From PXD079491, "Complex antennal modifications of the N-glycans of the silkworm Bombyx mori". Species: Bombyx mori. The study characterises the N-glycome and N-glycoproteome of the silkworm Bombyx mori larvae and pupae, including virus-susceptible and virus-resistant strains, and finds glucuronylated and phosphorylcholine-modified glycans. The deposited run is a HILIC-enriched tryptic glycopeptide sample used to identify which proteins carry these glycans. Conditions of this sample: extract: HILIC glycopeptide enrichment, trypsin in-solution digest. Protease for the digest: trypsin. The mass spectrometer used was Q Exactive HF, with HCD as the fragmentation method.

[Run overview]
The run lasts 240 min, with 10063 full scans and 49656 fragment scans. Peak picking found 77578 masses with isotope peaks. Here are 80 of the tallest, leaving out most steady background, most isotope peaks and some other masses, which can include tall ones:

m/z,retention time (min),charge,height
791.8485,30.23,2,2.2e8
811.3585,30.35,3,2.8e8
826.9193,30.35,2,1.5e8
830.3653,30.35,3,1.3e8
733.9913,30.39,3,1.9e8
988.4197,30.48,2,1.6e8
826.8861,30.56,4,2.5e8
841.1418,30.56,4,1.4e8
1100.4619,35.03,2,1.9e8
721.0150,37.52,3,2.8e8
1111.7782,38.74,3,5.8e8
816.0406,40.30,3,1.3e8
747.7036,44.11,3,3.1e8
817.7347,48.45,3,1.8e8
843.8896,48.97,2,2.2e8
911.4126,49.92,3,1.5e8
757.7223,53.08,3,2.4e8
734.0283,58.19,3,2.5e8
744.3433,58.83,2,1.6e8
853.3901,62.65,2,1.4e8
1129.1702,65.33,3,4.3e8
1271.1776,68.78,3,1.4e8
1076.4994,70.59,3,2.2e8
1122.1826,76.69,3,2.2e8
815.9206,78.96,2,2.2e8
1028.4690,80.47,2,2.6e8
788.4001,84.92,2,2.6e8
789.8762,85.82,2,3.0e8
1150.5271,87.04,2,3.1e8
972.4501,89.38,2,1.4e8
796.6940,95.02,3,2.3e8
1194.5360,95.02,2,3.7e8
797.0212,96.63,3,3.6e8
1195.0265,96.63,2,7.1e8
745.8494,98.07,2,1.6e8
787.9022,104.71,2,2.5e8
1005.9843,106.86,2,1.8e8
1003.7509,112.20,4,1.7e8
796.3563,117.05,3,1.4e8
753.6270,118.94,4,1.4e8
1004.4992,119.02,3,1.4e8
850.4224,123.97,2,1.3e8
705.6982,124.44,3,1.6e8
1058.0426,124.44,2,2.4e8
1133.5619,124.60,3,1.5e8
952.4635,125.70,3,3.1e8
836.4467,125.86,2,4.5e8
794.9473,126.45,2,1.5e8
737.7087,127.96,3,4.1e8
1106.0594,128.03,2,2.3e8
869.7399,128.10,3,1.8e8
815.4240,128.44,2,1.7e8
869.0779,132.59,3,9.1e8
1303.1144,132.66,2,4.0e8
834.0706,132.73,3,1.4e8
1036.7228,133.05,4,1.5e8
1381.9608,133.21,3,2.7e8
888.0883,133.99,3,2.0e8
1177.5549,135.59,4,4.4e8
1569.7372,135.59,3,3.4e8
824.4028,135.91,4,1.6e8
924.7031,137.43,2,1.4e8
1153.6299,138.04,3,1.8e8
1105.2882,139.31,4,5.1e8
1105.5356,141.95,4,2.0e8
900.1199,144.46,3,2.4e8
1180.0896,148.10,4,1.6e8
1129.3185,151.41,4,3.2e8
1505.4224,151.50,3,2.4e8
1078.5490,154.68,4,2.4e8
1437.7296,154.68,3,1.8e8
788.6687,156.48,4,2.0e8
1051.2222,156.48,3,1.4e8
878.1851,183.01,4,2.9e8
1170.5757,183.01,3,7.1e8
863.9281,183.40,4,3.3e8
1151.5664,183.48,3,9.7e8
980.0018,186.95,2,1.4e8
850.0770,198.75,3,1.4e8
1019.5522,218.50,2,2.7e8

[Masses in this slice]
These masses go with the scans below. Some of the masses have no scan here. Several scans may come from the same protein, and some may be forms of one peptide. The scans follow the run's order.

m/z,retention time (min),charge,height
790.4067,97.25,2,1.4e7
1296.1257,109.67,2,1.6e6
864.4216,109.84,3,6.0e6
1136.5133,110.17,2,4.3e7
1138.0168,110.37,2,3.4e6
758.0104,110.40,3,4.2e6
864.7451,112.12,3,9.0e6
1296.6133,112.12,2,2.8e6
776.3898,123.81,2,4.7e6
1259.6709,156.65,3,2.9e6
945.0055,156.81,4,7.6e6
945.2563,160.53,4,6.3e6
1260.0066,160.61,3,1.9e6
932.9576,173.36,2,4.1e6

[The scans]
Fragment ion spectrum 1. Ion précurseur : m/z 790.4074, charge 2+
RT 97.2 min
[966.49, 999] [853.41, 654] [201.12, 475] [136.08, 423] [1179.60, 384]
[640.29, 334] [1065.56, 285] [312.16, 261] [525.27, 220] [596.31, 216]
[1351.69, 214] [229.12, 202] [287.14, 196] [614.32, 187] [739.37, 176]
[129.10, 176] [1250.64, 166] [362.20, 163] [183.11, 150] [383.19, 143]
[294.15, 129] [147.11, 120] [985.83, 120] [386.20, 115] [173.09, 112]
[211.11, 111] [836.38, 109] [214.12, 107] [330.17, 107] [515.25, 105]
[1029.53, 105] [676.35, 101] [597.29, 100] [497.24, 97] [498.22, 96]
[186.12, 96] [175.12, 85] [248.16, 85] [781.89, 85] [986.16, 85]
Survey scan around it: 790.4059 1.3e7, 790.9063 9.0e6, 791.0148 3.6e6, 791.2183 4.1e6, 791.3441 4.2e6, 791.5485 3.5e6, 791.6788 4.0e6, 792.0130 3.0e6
Peak labels:
  147.11 y1
  248.16 y2
  362.20 y3
  525.27 y4
  640.29 y5
  739.37 y6
  853.41 y7
  966.49 y8
  1065.56 y9
  1179.60 y10
  1250.64 y11
  1351.69 y12
  676.35 y12²⁺
  229.12 b2
  330.17 b3
  515.25 b5
  614.32 b6
  129.10 y1-H2O
  836.38 y7-NH3
  211.11 b2-H2O
  312.16 b3-H2O
  383.19 b4-H2O
  497.24 b5-H2O
  498.22 b5-NH3
  596.31 b6-H2O
  597.29 b6-NH3
  201.12 a2
  781.89 precursor-NH3²⁺
  173.09 TA internal
  186.12 NV-CO internal
  214.12 NV internal
  287.14 TAN internal
  386.20 VTAN internal
  136.08 imm. Y
Rank 1: EVTANVINVDYNTK
Confidence: 0.99
Protein: Hemolin (A0A8R2M820)

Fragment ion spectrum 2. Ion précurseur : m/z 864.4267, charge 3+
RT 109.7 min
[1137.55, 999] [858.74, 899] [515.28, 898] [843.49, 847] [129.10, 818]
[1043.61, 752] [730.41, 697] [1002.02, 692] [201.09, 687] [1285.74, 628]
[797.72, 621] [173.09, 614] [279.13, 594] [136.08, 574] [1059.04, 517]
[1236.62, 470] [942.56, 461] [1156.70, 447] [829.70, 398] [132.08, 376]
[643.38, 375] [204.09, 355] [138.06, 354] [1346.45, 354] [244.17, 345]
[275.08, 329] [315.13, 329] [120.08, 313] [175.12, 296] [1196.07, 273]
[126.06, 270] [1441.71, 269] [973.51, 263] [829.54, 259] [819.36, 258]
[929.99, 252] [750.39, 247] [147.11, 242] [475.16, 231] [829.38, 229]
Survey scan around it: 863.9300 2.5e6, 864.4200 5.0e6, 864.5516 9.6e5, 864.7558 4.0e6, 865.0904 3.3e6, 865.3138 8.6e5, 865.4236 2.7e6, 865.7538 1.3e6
Peak labels:
  147.11 y1
  244.17 y2
  515.28 y5
  643.38 y6
  730.41 y7
  843.49 y8
  942.56 y9
  1043.61 y10
  1156.70 y11
  1285.74 y12
  929.99 y17²⁺
  973.51 y18²⁺
  1002.02 y19²⁺
  1059.04 y20²⁺
  1196.07 y22²⁺
  797.72 y22³⁺
  201.09 b2
  315.13 b3
  475.16 b4
  129.10 y1-H2O
  173.09 a2
  858.74 precursor-NH3³⁺
  275.08 NC(cam) internal
Rank 1: AENC(cam)NGSDEETVELTVLSKPSSPK
Confidence: 0.99
Protein: Hemolin (A0A8R2M820)

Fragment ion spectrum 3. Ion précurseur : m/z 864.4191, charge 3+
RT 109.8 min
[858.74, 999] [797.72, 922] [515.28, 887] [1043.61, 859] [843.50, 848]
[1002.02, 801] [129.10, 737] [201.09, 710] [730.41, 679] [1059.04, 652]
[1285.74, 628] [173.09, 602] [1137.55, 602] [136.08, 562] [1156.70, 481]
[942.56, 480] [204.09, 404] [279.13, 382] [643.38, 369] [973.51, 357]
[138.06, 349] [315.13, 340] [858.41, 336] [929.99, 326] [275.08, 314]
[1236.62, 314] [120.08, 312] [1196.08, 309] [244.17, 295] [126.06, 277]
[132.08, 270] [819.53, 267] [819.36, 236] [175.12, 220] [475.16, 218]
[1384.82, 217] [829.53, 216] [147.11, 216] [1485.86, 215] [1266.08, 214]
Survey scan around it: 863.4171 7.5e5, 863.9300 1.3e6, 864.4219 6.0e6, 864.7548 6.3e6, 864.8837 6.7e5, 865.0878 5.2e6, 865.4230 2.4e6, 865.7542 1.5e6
The same precursor as scan 2 and at about the same time. The peaks in common include that scan's y11, y12, y17²⁺, y18²⁺, y19²⁺, y20²⁺, y22²⁺ and y22³⁺.
Peak labels:
  147.11 y1
  244.17 y2
  515.28 y5
  643.38 y6
  730.41 y7
  843.50 y8
  942.56 y9
  1043.61 y10
  1156.70 y11
  1285.74 y12
  1485.86 y14
  929.99 y17²⁺
  973.51 y18²⁺
  1002.02 y19²⁺
  1059.04 y20²⁺
  1196.08 y22²⁺
  797.72 y22³⁺
  201.09 b2
  315.13 b3
  475.16 b4
  129.10 y1-H2O
  173.09 a2
  858.41 precursor-H2O³⁺
  858.74 precursor-NH3³⁺
  275.08 NC(cam) internal
Rank 1: AENC(cam)NGSDEETVELTVLSKPSSPK
Confidence: 0.99
Protein: Hemolin (A0A8R2M820)

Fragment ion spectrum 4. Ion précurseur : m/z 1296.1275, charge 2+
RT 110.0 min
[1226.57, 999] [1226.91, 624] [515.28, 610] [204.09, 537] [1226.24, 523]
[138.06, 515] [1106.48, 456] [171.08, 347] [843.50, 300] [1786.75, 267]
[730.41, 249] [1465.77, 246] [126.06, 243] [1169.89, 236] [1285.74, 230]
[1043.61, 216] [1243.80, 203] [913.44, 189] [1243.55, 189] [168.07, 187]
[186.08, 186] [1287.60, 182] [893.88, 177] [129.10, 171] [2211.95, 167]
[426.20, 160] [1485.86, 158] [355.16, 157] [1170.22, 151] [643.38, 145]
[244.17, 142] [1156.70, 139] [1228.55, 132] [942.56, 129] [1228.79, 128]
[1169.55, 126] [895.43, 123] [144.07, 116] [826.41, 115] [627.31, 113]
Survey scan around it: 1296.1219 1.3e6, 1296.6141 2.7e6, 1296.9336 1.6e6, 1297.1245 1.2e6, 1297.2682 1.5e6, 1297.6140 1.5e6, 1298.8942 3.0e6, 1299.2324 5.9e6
The same neutral mass as scan 3, in a different charge state and at about the same time. Recurring here: scan 3's y6, y7, y8, y9, y10, y11, y12 and y14.
Peak labels:
  244.17 y2
  515.28 y5
  643.38 y6
  730.41 y7
  843.50 y8
  942.56 y9
  1043.61 y10
  1156.70 y11
  1285.74 y12
  1485.86 y14
  129.10 y1-H2O
  1287.60 precursor-NH3²⁺
Rank 1: AENC(cam)NGSDEETVELTVLSKPSSPK
Confidence: 0.90
Protein: Hemolin (A0A8R2M820)

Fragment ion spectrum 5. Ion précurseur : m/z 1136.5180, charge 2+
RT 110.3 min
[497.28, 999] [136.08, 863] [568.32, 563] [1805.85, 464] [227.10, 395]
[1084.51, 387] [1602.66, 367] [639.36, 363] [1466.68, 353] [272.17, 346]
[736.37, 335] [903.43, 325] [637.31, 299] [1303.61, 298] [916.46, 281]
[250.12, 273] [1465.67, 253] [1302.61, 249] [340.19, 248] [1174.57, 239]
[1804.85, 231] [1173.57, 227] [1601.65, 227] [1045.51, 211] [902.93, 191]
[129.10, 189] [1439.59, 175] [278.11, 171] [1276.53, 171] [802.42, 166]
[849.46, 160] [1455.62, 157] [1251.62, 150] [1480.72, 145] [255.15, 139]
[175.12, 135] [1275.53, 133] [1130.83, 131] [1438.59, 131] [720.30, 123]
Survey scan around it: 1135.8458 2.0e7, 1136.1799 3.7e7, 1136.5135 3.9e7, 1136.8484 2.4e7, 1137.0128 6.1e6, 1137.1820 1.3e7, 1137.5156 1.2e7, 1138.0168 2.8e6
Peak labels:
  175.12 y1
  637.31 y5
  736.37 y6
  849.46 y7
  1251.62 y10
  1480.72 y12
  136.08 imm. Y
Rank 1: C(cam)TTNADETQC(cam)ELIVNYANR
Confidence: 0.90
Protein: Hemolin (A0A8R2M820)
Further peaks fit a co-eluting peptide: NYGGKPNEDDGQYYPELYEQENYAAPQPR/3 at m/z 1135.84, with y2 272.17, b2 278.11, y4 497.28, y5 568.32, y6 639.36, y7 802.42, y8 916.46, y9 1045.51, y10 1173.57, b12 1275.53, y11 1302.61, b13 1438.59, y12 1465.67, b14 1601.65, y15 1804.85

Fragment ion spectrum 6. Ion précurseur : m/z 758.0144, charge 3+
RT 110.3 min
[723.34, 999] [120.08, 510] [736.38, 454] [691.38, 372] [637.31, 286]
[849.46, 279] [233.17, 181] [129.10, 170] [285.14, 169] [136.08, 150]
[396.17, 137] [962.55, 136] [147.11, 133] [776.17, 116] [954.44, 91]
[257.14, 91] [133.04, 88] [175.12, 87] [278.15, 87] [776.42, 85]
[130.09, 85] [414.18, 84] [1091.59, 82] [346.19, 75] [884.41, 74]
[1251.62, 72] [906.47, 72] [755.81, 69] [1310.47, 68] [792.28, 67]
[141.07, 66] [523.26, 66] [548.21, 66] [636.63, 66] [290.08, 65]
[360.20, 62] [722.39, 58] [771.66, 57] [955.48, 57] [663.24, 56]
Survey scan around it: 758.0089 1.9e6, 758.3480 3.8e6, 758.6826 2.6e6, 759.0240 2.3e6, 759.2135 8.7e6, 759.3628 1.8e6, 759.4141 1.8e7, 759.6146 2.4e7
Same neutral mass as scan 5, at another charge and at about the same time. Shared peaks include that scan's y1, y5, y6, y7 and y10.
Peak labels:
  175.12 y1
  360.20 y3
  523.26 y4
  637.31 y5
  736.38 y6
  849.46 y7
  962.55 y8
  1091.59 y9
  1251.62 y10
  548.21 b5
  663.24 b6
  792.28 b7
  1310.47 b11
  133.04 a1
  136.08 imm. Y
Rank 1: C(cam)TTNADETQC(cam)ELIVNYANR
Confidence: 0.99
Protein: Hemolin (A0A8R2M820)

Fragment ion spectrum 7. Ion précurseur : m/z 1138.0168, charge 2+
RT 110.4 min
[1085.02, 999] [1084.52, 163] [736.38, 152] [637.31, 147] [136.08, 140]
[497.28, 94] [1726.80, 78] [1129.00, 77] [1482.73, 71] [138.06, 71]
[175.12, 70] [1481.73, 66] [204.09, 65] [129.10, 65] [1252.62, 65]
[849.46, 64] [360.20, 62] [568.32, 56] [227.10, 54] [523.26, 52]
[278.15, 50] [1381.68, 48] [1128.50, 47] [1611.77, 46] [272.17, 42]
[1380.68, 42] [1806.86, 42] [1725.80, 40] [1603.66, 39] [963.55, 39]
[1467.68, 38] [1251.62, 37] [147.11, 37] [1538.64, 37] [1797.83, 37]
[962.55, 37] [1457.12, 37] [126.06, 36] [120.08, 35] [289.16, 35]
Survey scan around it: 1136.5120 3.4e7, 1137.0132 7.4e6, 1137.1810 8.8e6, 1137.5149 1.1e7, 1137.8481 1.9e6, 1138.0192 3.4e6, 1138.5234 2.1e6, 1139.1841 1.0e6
Peak labels:
  175.12 y1
  289.16 y2
  360.20 y3
  523.26 y4
  637.31 y5
  736.38 y6
  849.46 y7
  962.55 y8
  1251.62 y10
  136.08 imm. Y
  963.55 y8 13C
  1252.62 y10 13C
Rank 1: C(cam)TTNADETQ(deam)C(cam)ELIVNYANR as its M+2 isotope
Confidence: 0.70
Also possible: C(cam)TTNADETQC(cam)ELIVNYANR as its M+3 isotope (confidence 0.20)
Deamidation and a 13C precursor both add about 1 Da.
Protein: Hemolin (A0A8R2M820)

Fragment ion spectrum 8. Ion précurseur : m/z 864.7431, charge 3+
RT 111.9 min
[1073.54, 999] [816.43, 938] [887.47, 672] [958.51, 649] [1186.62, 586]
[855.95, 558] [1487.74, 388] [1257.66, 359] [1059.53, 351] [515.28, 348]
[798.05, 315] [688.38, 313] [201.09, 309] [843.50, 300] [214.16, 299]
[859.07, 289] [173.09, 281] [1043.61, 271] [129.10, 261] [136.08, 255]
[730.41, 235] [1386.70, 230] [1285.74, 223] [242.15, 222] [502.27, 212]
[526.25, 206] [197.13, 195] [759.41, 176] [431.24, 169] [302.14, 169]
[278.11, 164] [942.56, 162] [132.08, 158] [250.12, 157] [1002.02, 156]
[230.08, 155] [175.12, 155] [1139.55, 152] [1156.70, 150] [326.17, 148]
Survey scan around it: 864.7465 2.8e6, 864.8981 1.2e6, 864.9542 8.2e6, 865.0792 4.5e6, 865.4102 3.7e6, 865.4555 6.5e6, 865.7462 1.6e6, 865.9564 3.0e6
Compared with scan 2, this peptide measures about 0.95 Da heavier. The peaks in common include scan 2's y5, y7, y8, y9, y10, y11, y12 and y19²⁺. Shifted by that mass, divided by the ion's charge: scan 2's y20²⁺ to 1059.53, y22³⁺ to 798.05.
Peak labels:
  515.28 y5
  730.41 y7
  843.50 y8
  942.56 y9
  1043.61 y10
  1156.70 y11
  1285.74 y12
  1002.02 y19²⁺
  1059.53 y20²⁺
  1139.55 y21²⁺
  798.05 y22³⁺
  201.09 b2
  129.10 y1-H2O
  173.09 a2
  859.07 precursor-NH3³⁺
Rank 1: AENC(cam)N(deam)GSDEETVELTVLSKPSSPK
Confidence: 0.90
Protein: Hemolin (A0A8R2M820)

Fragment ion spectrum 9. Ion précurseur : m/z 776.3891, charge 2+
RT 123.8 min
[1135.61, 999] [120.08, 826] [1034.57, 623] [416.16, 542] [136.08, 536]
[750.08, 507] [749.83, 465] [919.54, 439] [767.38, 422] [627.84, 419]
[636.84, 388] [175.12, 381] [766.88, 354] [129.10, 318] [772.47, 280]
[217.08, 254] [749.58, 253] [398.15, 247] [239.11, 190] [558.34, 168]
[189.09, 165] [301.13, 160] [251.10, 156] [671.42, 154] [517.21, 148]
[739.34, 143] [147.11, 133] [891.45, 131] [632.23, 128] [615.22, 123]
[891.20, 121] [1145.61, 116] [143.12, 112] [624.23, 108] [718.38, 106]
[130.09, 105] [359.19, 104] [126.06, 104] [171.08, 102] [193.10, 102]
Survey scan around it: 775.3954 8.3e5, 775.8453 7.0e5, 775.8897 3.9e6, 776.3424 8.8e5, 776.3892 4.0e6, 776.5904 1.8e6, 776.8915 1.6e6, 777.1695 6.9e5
Peak labels:
  175.12 y1
  558.34 y5
  671.42 y6
  772.47 y7
  919.54 y8
  1034.57 y9
  1135.61 y10
  636.84 y11²⁺
  718.38 y12²⁺
  416.16 b3
  517.21 b4
  632.23 b5
  627.84 y11-H2O²⁺
  398.15 b3-H2O
  251.10 a2
  766.88 precursor-H2O²⁺
  189.09 TD-CO internal
  217.08 TD internal
  239.11 HT internal
  301.13 YH internal
  120.08 imm. F
  136.08 imm. Y
  767.38 precursor-H2O²⁺ 13C
Rank 1: DYHTDFTIVNAVR as its M+1 isotope
Confidence: 0.99
Protein: Hemolin (A0A8R2M820)

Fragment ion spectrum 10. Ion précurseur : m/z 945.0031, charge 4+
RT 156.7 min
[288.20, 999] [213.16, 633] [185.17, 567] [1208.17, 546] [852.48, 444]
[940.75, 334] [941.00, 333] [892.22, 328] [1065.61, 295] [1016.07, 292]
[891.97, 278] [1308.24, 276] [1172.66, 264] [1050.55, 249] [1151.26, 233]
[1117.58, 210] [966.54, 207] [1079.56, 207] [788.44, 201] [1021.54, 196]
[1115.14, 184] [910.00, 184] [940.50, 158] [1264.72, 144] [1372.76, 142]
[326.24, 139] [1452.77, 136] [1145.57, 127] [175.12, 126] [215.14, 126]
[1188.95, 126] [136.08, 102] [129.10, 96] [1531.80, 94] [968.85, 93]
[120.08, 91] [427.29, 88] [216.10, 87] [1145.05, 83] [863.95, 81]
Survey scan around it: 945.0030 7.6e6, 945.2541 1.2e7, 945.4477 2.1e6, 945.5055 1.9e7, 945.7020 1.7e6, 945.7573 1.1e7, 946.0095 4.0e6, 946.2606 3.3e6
Peak labels:
  175.12 y1
  288.20 y2
  788.44 y14²⁺
  852.48 y15²⁺
  910.00 y16²⁺
  966.54 y17²⁺
  1016.07 y18²⁺
  1065.61 y19²⁺
  1115.14 y20²⁺
  1172.66 y21²⁺
  1208.17 y22²⁺
  1264.72 y23²⁺
  1308.24 y24²⁺
  1372.76 y25²⁺
  1452.77 y26²⁺
  968.85 y26³⁺
  1531.80 y28²⁺
  1021.54 y28³⁺
  1050.55 y29³⁺
  1079.56 y30³⁺
  1117.58 y31³⁺
  1151.26 y32³⁺
  1188.95 y33³⁺
  891.97 y33⁴⁺
  213.16 b2
  326.24 b3
  427.29 b4
  185.17 a2
  940.50 precursor-H2O⁴⁺
  940.75 precursor-NH3⁴⁺
  215.14 LT internal
  216.10 TN internal
  892.22 y33⁴⁺ 13C
  941.00 precursor-NH3⁴⁺ 13C
Rank 1: LVLTNSSGTC(cam)ESIADVVVLDKPNRPNGPIEVVDIR
Confidence: 0.99
Protein: Hemolin (A0A8R2M820)

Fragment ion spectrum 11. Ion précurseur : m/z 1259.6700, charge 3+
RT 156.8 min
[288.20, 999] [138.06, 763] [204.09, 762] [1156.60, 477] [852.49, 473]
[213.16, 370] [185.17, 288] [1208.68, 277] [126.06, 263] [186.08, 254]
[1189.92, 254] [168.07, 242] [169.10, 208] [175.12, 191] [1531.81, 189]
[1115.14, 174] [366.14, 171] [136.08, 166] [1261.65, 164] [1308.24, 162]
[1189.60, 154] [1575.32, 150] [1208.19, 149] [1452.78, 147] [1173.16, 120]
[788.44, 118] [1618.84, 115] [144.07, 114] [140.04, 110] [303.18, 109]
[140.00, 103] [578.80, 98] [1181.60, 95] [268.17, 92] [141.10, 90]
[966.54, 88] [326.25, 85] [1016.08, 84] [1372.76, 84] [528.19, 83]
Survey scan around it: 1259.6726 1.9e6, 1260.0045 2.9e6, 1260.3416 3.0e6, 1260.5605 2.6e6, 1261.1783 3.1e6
Same neutral mass as scan 10, at another charge and at about the same time. Recurring here: scan 10's y17²⁺, y18²⁺, y20²⁺, y22²⁺, y24²⁺, y25²⁺, y26²⁺ and y28²⁺.
Peak labels:
  175.12 y1
  288.20 y2
  1208.68 y11
  788.44 y14²⁺
  852.49 y15²⁺
  966.54 y17²⁺
  1016.08 y18²⁺
  1115.14 y20²⁺
  1208.19 y22²⁺
  1308.24 y24²⁺
  1372.76 y25²⁺
  1452.78 y26²⁺
  1531.81 y28²⁺
  1575.32 y29²⁺
  1618.84 y30²⁺
  213.16 b2
  326.25 b3
  185.17 a2
  268.17 GPI internal
Rank 1: LVLTNSSGTC(cam)ESIADVVVLDKPNRPNGPIEVVDIR
Confidence: 0.99
Protein: Hemolin (A0A8R2M820)

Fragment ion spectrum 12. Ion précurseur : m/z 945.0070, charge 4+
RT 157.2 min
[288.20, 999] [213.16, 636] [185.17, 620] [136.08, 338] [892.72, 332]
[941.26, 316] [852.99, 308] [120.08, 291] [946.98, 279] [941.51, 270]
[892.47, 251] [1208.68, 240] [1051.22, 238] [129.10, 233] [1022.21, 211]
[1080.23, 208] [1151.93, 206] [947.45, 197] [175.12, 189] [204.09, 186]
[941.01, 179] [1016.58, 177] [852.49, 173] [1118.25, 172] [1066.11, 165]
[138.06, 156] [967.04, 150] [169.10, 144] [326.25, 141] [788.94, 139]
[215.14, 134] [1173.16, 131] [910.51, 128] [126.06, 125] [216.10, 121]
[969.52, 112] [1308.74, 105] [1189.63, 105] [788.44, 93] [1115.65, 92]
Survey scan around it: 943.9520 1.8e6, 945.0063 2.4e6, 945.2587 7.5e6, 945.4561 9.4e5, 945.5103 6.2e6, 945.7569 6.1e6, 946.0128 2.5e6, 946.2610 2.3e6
Same neutral mass as scan 11, at another charge and at about the same time. The peaks in common include scan 11's b2, b3, y1, y2, y11, y14²⁺ and y15²⁺.
Peak labels:
  175.12 y1
  288.20 y2
  1208.68 y11
  788.44 y14²⁺
  852.49 y15²⁺
  213.16 b2
  326.25 b3
  185.17 a2
  788.94 y14²⁺ 13C
  852.99 y15²⁺ 13C
Rank 1: LVLTNSSGTC(cam)ESIADVVVLDKPNRPNGPIEVVDIR
Confidence: 0.60
Protein: Hemolin (A0A8R2M820), if the peptide is right

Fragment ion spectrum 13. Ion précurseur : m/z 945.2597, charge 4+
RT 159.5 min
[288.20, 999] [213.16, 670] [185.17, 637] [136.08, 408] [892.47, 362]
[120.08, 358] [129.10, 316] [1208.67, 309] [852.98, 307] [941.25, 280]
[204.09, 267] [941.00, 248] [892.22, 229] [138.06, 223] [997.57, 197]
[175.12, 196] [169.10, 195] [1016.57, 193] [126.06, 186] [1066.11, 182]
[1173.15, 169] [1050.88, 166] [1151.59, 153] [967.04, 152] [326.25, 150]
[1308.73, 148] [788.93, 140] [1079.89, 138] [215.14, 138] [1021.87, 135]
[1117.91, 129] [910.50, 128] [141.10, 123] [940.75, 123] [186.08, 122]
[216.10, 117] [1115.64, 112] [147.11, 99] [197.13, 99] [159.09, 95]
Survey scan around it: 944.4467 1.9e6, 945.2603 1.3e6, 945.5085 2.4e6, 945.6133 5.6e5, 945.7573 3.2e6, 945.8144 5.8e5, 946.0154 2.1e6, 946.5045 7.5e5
Against scan 11, this peptide measures about 1.02 Da heavier. Shared peaks include that scan's b2, b3, y1 and y2. Moved by the same mass, divided by the ion's charge: scan 11's y14²⁺ to 788.93, y15²⁺ to 852.98, y17²⁺ to 967.04, y18²⁺ to 1016.57, y20²⁺ to 1115.64.
Peak labels:
  175.12 y1
  288.20 y2
  997.57 y9
  788.93 y14²⁺
  852.98 y15²⁺
  910.50 y16²⁺
  967.04 y17²⁺
  1016.57 y18²⁺
  1066.11 y19²⁺
  1115.64 y20²⁺
  1173.15 y21²⁺
  1208.67 y22²⁺
  1308.73 y24²⁺
  1021.87 y28³⁺
  1050.88 y29³⁺
  1079.89 y30³⁺
  1117.91 y31³⁺
  1151.59 y32³⁺
  892.22 y33⁴⁺
  213.16 b2
  326.25 b3
  185.17 a2
  940.75 precursor-H2O⁴⁺
  941.00 precursor-NH3⁴⁺
  197.13 LT-H2O internal
  215.14 LT internal
  216.10 TN internal
  892.47 y33⁴⁺ 13C
  941.25 precursor-NH3⁴⁺ 13C
Rank 1: LVLTNSSGTC(cam)ESIADVVVLDKPNRPN(deam)GPIEVVDIR
Confidence: 0.85
Also possible: LVLTNSSGTC(cam)ESIADVVVLDKPN(deam)RPNGPIEVVDIR (confidence 0.10)
Localization is not certain.
Protein: Hemolin (A0A8R2M820)

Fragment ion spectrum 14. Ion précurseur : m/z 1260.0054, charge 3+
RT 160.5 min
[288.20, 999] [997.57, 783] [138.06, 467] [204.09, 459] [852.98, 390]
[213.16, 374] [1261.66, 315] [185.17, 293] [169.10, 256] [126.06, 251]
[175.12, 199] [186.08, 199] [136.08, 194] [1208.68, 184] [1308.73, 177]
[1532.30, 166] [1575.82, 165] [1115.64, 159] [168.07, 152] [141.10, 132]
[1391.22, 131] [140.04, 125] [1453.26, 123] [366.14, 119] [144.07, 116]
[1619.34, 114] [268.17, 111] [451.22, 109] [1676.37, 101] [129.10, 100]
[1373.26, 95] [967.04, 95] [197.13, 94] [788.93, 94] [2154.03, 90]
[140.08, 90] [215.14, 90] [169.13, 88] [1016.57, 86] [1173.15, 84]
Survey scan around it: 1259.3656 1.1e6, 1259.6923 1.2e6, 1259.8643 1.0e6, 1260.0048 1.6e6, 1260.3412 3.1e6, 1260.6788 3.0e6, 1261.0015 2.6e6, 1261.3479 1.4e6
Same neutral mass as scan 13, in a different charge state. Recurring here: that scan's y14²⁺, y15²⁺, y17²⁺, y18²⁺, y20²⁺, y21²⁺, y22²⁺ and y24²⁺.
Peak labels:
  175.12 y1
  288.20 y2
  997.57 y9
  788.93 y14²⁺
  852.98 y15²⁺
  967.04 y17²⁺
  1016.57 y18²⁺
  1115.64 y20²⁺
  1173.15 y21²⁺
  1208.68 y22²⁺
  1308.73 y24²⁺
  1373.26 y25²⁺
  1453.26 y26²⁺
  1532.30 y28²⁺
  1575.82 y29²⁺
  1619.34 y30²⁺
  1676.37 y31²⁺
  213.16 b2
  1391.22 b26²⁺
  185.17 a2
  197.13 LT-H2O internal
  215.14 LT internal
  268.17 GPI internal
Rank 1: LVLTNSSGTC(cam)ESIADVVVLDKPNRPN(deam)GPIEVVDIR
Confidence: 0.95
Protein: Hemolin (A0A8R2M820)

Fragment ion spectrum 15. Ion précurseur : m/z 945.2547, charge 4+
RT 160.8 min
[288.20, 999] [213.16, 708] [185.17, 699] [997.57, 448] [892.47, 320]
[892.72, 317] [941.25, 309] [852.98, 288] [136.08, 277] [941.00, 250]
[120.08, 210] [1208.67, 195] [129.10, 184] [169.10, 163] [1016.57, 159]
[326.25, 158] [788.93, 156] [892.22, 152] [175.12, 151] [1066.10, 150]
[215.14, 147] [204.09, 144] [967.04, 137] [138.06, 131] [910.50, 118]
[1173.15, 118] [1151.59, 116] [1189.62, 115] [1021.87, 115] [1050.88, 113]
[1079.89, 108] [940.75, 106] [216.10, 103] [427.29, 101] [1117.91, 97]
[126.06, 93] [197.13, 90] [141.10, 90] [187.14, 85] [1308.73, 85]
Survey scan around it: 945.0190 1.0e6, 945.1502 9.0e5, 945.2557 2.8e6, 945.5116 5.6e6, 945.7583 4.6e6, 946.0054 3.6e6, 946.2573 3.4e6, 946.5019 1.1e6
The same neutral mass as scan 14, in a different charge state and at about the same time. Recurring here: scan 14's y9, y14²⁺, y15²⁺, y17²⁺, y18²⁺, y21²⁺, y22²⁺ and y24²⁺.
Peak labels:
  175.12 y1
  288.20 y2
  997.57 y9
  788.93 y14²⁺
  852.98 y15²⁺
  910.50 y16²⁺
  967.04 y17²⁺
  1016.57 y18²⁺
  1066.10 y19²⁺
  1173.15 y21²⁺
  1208.67 y22²⁺
  1308.73 y24²⁺
  1021.87 y28³⁺
  1050.88 y29³⁺
  1079.89 y30³⁺
  1117.91 y31³⁺
  1151.59 y32³⁺
  892.22 y33⁴⁺
  213.16 b2
  326.25 b3
  427.29 b4
  185.17 a2
  940.75 precursor-H2O⁴⁺
  941.00 precursor-NH3⁴⁺
  187.14 LT-CO internal
  197.13 LT-H2O internal
  215.14 LT internal
  216.10 TN internal
  892.47 y33⁴⁺ 13C
  892.72 y33⁴⁺ 13C2
  941.25 precursor-NH3⁴⁺ 13C
Rank 1: LVLTNSSGTC(cam)ESIADVVVLDKPNRPN(deam)GPIEVVDIR
Confidence: 0.90
Also possible: LVLTNSSGTC(cam)ESIADVVVLDKPN(deam)RPNGPIEVVDIR (confidence 0.05)
Localization is not certain.
Protein: Hemolin (A0A8R2M820)

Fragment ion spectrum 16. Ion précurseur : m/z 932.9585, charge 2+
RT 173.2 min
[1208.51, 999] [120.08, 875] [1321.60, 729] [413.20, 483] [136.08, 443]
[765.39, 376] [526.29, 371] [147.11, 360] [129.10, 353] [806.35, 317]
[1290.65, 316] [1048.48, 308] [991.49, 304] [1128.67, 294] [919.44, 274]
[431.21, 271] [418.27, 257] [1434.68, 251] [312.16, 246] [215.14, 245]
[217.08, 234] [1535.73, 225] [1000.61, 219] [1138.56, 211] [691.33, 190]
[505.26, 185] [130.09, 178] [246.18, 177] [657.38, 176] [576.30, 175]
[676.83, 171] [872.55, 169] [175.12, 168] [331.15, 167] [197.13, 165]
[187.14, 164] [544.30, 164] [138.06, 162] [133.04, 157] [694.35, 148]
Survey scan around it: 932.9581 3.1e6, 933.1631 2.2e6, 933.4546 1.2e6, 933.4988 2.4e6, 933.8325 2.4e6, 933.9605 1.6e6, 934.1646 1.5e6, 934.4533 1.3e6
Peak labels:
  147.11 y1
  246.18 y2
  505.26 y5
  576.30 y6
  691.33 y7
  806.35 y8
  919.44 y9
  1048.48 y10
  1208.51 y11
  1321.60 y12
  1434.68 y13
  1535.73 y14
  217.08 b2
  431.21 b4
  544.30 b5
  657.38 b6
  129.10 y1-H2O
  130.09 y1-NH3
  312.16 b3-H2O
  413.20 b4-H2O
  526.29 b5-H2O
  187.14 TI-CO internal
  197.13 TI-H2O internal
  215.14 TI internal
  133.04 imm. C(cam)
Rank 1: DTITLLC(cam)ELDDASGDVK
Confidence: 0.99
Protein: Hemolin (A0A8R2M820)
Further peaks fit a co-eluting peptide: TAAIHAEAPEFVDMSVQQEILVTGIK/3 at m/z 933.16, with y4 418.27, b7 694.35, b8 765.39, y8 872.55, b10 991.49, y9 1000.61, y10 1128.67, b11 1138.56

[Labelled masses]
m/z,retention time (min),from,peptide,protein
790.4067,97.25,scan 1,EVTANVINVDYNTK,Hemolin (A0A8R2M820)
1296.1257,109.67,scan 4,AENC(cam)NGSDEETVELTVLSKPSSPK,Hemolin (A0A8R2M820)
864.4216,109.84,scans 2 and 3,AENC(cam)NGSDEETVELTVLSKPSSPK,Hemolin (A0A8R2M820)
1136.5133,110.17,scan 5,C(cam)TTNADETQC(cam)ELIVNYANR,Hemolin (A0A8R2M820)
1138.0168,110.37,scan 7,C(cam)TTNADETQ(deam)C(cam)ELIVNYANR as its M+2 isotope (uncertain),Hemolin (A0A8R2M820)
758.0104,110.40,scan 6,C(cam)TTNADETQC(cam)ELIVNYANR,Hemolin (A0A8R2M820)
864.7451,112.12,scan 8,AENC(cam)N(deam)GSDEETVELTVLSKPSSPK,Hemolin (A0A8R2M820)
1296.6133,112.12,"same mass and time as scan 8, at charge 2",AENC(cam)N(deam)GSDEETVELTVLSKPSSPK,Hemolin (A0A8R2M820)
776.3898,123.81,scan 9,DYHTDFTIVNAVR as its M+1 isotope,Hemolin (A0A8R2M820)
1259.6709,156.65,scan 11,LVLTNSSGTC(cam)ESIADVVVLDKPNRPNGPIEVVDIR,Hemolin (A0A8R2M820)
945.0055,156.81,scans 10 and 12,LVLTNSSGTC(cam)ESIADVVVLDKPNRPNGPIEVVDIR,Hemolin (A0A8R2M820)
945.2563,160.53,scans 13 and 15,LVLTNSSGTC(cam)ESIADVVVLDKPNRPN(deam)GPIEVVDIR (site uncertain),Hemolin (A0A8R2M820)
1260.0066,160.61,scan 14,LVLTNSSGTC(cam)ESIADVVVLDKPNRPN(deam)GPIEVVDIR,Hemolin (A0A8R2M820)
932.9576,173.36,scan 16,DTITLLC(cam)ELDDASGDVK,Hemolin (A0A8R2M820)

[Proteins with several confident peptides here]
- Scans 1, 2, 3, 4, 5, 6, 7, 8, 9, 10, 11, 13, 14, 15 and 16: 6 peptides of Hemolin (A0A8R2M820). These scans cover residues 2805-2821, 2861-2879, 3343-3377, 3621-3633, 3643-3666 and 3910-3923 of its 9878 residues. Scan 12 may belong here too.